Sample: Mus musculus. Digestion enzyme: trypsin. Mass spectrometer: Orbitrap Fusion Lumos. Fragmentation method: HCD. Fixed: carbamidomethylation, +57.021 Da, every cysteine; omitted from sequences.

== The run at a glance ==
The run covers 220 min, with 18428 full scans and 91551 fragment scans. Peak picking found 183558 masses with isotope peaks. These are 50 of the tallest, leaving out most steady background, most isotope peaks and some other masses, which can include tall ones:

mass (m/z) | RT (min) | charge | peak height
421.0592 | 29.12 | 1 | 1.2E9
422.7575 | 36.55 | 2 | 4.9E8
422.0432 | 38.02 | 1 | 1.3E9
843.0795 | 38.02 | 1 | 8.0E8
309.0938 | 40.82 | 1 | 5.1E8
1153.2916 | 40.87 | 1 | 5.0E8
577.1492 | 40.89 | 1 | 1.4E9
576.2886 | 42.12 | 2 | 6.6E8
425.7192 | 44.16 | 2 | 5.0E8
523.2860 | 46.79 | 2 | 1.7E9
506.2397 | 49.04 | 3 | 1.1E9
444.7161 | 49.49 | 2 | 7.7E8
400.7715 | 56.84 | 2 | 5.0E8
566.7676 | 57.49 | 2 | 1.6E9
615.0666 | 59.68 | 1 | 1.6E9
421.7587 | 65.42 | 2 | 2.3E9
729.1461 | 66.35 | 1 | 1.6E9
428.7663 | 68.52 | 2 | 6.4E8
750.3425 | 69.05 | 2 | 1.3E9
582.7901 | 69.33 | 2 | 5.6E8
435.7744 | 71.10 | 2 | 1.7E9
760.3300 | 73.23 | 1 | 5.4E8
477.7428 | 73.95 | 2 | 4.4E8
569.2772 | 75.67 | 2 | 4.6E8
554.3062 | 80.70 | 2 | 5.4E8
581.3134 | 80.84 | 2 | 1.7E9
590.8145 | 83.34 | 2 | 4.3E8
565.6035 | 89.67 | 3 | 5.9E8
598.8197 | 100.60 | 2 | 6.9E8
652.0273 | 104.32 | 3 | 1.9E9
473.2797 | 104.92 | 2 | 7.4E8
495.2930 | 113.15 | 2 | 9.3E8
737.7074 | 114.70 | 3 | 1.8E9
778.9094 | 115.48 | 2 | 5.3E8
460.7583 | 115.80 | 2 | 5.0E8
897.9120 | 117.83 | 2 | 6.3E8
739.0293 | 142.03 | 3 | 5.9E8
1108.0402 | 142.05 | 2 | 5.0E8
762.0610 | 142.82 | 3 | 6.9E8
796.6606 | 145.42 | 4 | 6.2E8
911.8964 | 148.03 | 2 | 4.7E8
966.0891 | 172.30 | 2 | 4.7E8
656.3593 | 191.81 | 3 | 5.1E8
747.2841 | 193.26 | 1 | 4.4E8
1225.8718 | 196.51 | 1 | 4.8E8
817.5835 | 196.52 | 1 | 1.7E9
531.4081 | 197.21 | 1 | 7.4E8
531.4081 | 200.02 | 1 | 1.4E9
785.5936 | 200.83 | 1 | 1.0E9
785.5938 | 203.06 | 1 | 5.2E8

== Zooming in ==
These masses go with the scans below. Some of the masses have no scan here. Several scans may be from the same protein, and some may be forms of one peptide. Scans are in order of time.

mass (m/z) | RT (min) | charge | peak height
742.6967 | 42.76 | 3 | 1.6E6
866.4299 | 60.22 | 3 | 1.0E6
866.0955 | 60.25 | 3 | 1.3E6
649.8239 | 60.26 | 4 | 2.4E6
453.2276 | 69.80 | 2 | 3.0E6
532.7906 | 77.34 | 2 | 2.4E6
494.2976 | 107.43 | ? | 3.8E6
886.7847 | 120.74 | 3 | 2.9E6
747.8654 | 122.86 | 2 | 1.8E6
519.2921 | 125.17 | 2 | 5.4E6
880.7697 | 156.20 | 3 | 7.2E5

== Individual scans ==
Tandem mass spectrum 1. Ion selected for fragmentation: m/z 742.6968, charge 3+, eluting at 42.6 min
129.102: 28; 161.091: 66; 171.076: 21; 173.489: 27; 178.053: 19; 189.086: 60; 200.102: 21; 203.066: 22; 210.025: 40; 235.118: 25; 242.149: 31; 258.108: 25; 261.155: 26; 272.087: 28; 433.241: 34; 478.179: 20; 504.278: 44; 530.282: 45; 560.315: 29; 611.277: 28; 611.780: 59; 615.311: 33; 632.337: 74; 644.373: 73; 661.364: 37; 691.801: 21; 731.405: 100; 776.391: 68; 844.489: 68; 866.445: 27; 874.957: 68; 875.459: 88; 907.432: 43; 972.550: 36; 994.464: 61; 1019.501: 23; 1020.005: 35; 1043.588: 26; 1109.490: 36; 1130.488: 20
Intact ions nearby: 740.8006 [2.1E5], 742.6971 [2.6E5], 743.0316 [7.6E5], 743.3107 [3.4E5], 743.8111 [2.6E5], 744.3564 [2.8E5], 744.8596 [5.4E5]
Plausible peptides:
1) TSSSDPHQSQQAQLVQATANK [very strong, 99%]
Peak assignments: y7 (731.405), y16^2+i (875.459), y6 (632.337), y16^2 (874.957), y8 (844.489), a2 (161.091), b2 (189.086), y5 (504.278), y9 (972.550), y19^2+i (1020.005), y4 (433.241), y6-NH3 (615.311), internal QL (242.149), y1-H2O (129.102), y16-NH3^2 (866.445), y10 (1043.588), y2 (261.155), b3-H2O (258.108), internal PH (235.118), y19^2 (1019.501), internal SD (203.066), b13^2 (691.801), b2-H2O (171.076), internal QA (200.102), b5 (478.179)

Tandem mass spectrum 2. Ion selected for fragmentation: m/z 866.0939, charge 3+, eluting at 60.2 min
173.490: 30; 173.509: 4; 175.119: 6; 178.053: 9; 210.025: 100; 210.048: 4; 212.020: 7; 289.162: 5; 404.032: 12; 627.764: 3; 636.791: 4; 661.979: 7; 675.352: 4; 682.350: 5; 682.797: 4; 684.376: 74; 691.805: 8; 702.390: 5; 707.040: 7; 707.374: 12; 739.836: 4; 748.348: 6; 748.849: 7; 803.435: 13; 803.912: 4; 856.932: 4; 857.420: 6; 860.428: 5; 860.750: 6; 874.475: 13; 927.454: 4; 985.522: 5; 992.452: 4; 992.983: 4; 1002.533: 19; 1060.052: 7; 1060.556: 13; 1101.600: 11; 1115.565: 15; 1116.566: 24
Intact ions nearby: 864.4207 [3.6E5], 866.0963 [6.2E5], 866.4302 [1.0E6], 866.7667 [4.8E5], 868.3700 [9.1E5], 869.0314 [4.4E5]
Against scan 1, this peptide measures about 370.19 Da heavier. The peaks in common include scan 1's b13^2. Moved by the same mass, divided by the ion's charge: scan 1's y4 to 803.435 (y7 here), y5 to 874.475 (y8 here), y6 to 1002.533 (y9 here), y7 to 1101.600 (y10 here), y16^2 to 1060.052 (y19^2 here).
Plausible peptides:
1) TSSSDPHQSQQAQLVQATANKVDR [strong, 90%]
Peak assignments: y6-H2O (684.376), y9 (1002.533), y8 (874.475), y7 (803.435), y19^2+i (1060.556), y10 (1101.600), b13^2 (691.805), y19^2 (1060.052), b14^2+i (748.849), b14^2 (748.348), y1 (175.119), y6 (702.390), precursor-NH3^3 (860.428), b14-NH3^2 (739.836), b13-H2O^2 (682.797), b12^2 (627.764)

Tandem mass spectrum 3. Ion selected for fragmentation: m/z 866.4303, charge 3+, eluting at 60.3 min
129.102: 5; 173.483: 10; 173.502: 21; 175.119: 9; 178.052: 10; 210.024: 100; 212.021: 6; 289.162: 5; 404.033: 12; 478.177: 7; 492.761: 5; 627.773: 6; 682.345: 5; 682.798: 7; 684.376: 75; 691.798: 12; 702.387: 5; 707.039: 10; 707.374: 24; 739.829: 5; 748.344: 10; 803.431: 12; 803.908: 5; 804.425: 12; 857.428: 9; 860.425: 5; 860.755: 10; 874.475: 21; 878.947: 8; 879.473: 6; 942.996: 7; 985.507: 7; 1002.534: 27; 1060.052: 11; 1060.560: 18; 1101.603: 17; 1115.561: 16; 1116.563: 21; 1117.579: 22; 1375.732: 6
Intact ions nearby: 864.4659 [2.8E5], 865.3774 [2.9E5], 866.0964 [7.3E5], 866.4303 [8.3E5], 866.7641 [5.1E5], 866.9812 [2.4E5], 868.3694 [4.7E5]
Plausible peptides:
1) TSSSDPHQSQQAQLVQATANKVDR picked at isotope +1 [strong, 90%]
Peak assignments: y6-H2O (684.376), y9 (1002.534), y20^2 (1117.579), y8 (874.475), y19^2+i (1060.560), y10 (1101.603), b13^2 (691.798), y7 (803.431), y19^2 (1060.052), precursor-NH3^3+i (860.755), b14^2 (748.344), y1 (175.119), b5 (478.177), b13-H2O^2 (682.798), y17^2 (942.996), y9-NH3 (985.507), b12^2 (627.773), y9-H2O^2 (492.761), precursor-NH3^3 (860.425), y6 (702.387), b14-NH3^2 (739.829)

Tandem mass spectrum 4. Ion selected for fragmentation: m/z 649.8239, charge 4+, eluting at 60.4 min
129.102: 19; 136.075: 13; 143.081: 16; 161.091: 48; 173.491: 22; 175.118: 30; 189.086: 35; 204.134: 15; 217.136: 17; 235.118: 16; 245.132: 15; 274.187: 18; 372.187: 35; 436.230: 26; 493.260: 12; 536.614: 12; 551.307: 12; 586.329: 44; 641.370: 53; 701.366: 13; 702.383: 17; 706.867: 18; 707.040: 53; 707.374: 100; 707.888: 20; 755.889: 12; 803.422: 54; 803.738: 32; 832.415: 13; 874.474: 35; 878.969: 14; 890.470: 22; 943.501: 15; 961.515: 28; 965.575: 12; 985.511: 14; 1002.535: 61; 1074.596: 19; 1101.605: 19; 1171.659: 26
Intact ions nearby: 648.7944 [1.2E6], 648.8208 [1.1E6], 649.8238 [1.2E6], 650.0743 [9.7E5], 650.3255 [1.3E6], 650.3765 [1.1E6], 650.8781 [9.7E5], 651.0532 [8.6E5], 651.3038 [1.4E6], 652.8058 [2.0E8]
The same neutral mass as scan 2, in a different charge state and at about the same time. Recurring here: that scan's y1, y6, y7, y8, y9 and y10.
Plausible peptides:
1) TSSSDPHQSQQAQLVQATANKVDR [strong, 90%]
Peak assignments: y19^3+i (707.374), y9 (1002.535), y7 (803.422), y19^3 (707.040), a2 (161.091), y8 (874.474), y3-NH3 (372.187), b2 (189.086), y1 (175.118), y10 (1101.605), y6 (702.383), internal PH (235.118), y9-NH3 (985.511), y16^2 (878.969), y23^3 (832.415), y9-NH3^2 (493.260), y10^2 (551.307)

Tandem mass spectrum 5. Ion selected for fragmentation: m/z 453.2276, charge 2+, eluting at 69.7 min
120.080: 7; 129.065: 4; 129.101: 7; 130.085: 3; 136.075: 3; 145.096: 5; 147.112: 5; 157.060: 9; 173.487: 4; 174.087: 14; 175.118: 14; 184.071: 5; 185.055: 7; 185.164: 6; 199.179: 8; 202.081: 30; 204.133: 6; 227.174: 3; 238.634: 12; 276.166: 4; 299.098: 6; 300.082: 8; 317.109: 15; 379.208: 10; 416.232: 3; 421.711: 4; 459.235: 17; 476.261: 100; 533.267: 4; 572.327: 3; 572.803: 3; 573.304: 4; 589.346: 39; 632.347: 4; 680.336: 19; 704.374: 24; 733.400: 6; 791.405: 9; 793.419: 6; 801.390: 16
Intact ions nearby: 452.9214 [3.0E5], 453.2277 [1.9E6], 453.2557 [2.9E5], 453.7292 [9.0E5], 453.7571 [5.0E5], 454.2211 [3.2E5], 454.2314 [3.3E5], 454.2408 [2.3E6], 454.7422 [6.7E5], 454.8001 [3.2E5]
Plausible peptides:
1) NSDLPGFR [very strong, 99%]
Peak assignments: y4 (476.261), y5 (589.346), b2 (202.081), y6 (704.374), y4-NH3 (459.235), b3 (317.109), a2 (174.087), y1 (175.118), y4^2 (238.634), y3 (379.208), y7 (791.405), b3-NH3 (300.082), b2-NH3 (185.055), imm F (120.080), b3-H2O (299.098), b2-H2O (184.071)

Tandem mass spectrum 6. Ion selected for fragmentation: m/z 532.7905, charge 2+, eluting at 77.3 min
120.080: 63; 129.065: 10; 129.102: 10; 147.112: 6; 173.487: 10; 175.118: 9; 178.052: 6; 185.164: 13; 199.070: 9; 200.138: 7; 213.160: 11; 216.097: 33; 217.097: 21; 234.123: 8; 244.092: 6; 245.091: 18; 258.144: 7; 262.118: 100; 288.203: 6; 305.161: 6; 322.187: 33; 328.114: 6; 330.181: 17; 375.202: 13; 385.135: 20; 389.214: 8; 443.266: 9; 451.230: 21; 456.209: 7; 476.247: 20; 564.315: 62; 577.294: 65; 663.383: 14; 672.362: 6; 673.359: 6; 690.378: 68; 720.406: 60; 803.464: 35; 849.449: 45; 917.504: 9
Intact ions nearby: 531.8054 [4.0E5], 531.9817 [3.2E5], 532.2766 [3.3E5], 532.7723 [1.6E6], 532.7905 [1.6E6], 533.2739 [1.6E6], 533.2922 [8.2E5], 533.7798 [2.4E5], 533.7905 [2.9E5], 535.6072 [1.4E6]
Plausible peptides:
1) FNILTSNQK [very strong, 99%]
Peak assignments: b2 (262.118), y6 (690.378), y5 (577.294), imm F (120.080), y7 (803.464), y4 (476.247), b2-NH3 (245.091), b3 (375.202), y1-H2O (129.102), y8 (917.504), y3 (389.214), a2 (234.123), y2-NH3 (258.144), y1 (147.112), y6-H2O (672.362)
Likely also present: TNEGVIEFR [z=2] - y1 (175.118), b2 (216.097), y2 (322.187), y3 (451.230), y4 (564.315), y5 (663.383), y6 (720.406), y7 (849.449)

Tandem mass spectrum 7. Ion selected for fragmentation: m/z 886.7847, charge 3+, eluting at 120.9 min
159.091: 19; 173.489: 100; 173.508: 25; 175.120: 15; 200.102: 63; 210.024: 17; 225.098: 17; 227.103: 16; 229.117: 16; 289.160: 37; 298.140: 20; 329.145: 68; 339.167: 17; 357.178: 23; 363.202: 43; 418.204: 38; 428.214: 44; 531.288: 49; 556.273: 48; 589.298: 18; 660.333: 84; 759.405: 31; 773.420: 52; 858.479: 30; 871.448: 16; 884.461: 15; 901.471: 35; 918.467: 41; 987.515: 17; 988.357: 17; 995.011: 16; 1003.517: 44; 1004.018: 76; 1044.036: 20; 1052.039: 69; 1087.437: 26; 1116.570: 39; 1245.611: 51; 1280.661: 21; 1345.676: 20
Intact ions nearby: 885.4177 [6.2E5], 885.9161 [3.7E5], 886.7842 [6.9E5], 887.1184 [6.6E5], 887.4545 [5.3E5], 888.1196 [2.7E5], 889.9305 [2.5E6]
Plausible peptides:
1) AQEVQPPPAPEAVVESQQLEIENR [very strong, 99%]
Peak assignments: y5 (660.333), y18^2+i (1004.018), y19^2 (1052.039), b3 (329.145), b2 (200.102), y6 (773.420), y10 (1245.611), y4 (531.288), b5 (556.273), y18^2 (1003.517), b4 (428.214), internal PPPA (363.202), b9 (918.467), y9 (1116.570), y3 (418.204), y2 (289.160), y7 (901.471), internal QEV (357.178), internal APE (298.140), internal PPPAPE (589.298), internal QEV-H2O (339.167), y18-NH3^2 (995.011), internal EV (229.117), internal PE (227.103), y1 (175.120), y7-NH3 (884.461)

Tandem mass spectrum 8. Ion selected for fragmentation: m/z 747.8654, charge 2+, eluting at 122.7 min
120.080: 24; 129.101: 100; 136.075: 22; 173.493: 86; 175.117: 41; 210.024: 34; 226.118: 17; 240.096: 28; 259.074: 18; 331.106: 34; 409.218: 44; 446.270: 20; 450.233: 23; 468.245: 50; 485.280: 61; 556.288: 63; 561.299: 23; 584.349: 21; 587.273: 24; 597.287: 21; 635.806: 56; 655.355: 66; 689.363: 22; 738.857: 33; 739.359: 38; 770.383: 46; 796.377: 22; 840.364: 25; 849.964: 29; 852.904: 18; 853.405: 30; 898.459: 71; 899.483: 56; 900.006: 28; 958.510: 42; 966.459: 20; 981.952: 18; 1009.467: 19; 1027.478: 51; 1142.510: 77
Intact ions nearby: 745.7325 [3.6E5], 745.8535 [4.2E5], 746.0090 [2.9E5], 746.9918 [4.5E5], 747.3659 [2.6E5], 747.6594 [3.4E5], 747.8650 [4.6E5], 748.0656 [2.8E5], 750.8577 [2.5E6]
Plausible peptides:
1) (pyro)-QLKDEQDVFSFR [very strong, 99%]
Peak assignments: y9 (1142.510), y5 (655.355), y4 (556.288), y10^2 (635.806), y8 (1027.478), b4 (468.245), y6 (770.383), y3 (409.218), y1 (175.117), precursor-H2O^2+i (739.359), precursor-H2O^2 (738.857), imm F (120.080), b10^2 (587.273), b4-H2O (450.233), b5 (597.287), y8-H2O (1009.467)

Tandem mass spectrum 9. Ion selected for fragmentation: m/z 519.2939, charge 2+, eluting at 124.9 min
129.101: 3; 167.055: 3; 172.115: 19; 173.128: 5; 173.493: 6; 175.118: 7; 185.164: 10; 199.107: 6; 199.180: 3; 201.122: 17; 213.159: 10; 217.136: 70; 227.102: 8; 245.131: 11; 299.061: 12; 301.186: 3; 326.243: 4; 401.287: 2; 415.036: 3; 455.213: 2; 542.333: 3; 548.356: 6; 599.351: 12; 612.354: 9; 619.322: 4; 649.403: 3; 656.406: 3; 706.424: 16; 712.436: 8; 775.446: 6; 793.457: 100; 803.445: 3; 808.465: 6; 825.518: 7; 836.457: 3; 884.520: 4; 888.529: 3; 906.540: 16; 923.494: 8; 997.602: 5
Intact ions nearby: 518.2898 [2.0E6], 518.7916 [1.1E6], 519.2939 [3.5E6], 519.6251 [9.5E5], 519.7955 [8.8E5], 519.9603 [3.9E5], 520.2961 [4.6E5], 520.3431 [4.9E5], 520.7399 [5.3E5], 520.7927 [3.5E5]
Plausible peptides:
1) MLSGTFLLR [very strong, 99%]
Peak assignments: y7 (793.457), a2 (217.136), y6 (706.424), y8 (906.540), b2 (245.131), y1 (175.118), y7-H2O (775.446), y4 (548.356), y5 (649.403), y8-H2O (888.529), y3 (401.287)
Likely also present: ISMPEIDLNLKGPK [z=3] - b2 (201.122), y3 (301.186), y6 (656.406), y8 (884.520), y9 (997.602)

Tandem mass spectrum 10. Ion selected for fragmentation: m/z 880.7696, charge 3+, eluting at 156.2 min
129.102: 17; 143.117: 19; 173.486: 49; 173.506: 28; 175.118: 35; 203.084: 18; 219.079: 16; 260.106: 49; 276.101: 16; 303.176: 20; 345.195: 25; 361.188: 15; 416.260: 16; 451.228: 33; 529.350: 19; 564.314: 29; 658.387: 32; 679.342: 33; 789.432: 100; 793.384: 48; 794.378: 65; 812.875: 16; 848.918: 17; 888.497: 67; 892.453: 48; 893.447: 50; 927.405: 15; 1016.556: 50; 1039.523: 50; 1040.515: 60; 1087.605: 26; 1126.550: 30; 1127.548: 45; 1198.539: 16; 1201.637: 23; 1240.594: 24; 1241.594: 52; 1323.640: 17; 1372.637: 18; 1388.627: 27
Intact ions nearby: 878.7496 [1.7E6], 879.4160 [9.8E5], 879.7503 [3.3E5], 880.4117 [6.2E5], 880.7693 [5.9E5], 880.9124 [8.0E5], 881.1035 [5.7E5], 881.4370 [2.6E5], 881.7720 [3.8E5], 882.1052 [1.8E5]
Plausible peptides:
1) YKGDMFGQGVDLQNAQVMELLQR [very strong, 99%]
Peak assignments: y6 (789.432), y7 (888.497), y8 (1016.556), y1 (175.118), y5 (658.387), y9 (1087.605), y10 (1201.637), y2 (303.176), y4 (529.350), y3 (416.260), b11 (1198.539), b15^2 (812.875), b8 (927.405)

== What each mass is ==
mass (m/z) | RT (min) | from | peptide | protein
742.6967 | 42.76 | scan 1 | TSSSDPHQSQQAQLVQATANK | Stat2
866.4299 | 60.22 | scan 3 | TSSSDPHQSQQAQLVQATANKVDR picked at isotope +1 | Stat2
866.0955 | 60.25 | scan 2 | TSSSDPHQSQQAQLVQATANKVDR | Stat2
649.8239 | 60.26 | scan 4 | TSSSDPHQSQQAQLVQATANKVDR | Stat2
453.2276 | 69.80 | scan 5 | NSDLPGFR | Stat2
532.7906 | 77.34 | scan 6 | FNILTSNQK | Stat2
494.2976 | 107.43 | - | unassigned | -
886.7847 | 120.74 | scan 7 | AQEVQPPPAPEAVVESQQLEIENR | Stat2
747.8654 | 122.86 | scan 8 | (pyro)-QLKDEQDVFSFR | Stat2
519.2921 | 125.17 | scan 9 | MLSGTFLLR | Stat2
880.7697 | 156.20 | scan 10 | YKGDMFGQGVDLQNAQVMELLQR | Stat2

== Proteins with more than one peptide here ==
- Scans 1, 2, 3, 4, 5, 6, 7, 8, 9 and 10: 8 peptides of Signal transducer and activator of transcription (Stat2, Q3UDU1). These scans cover residues 124-147, 164-175, 184-207, 288-310, 366-373, 375-383 and 591-599 of its 931 residues.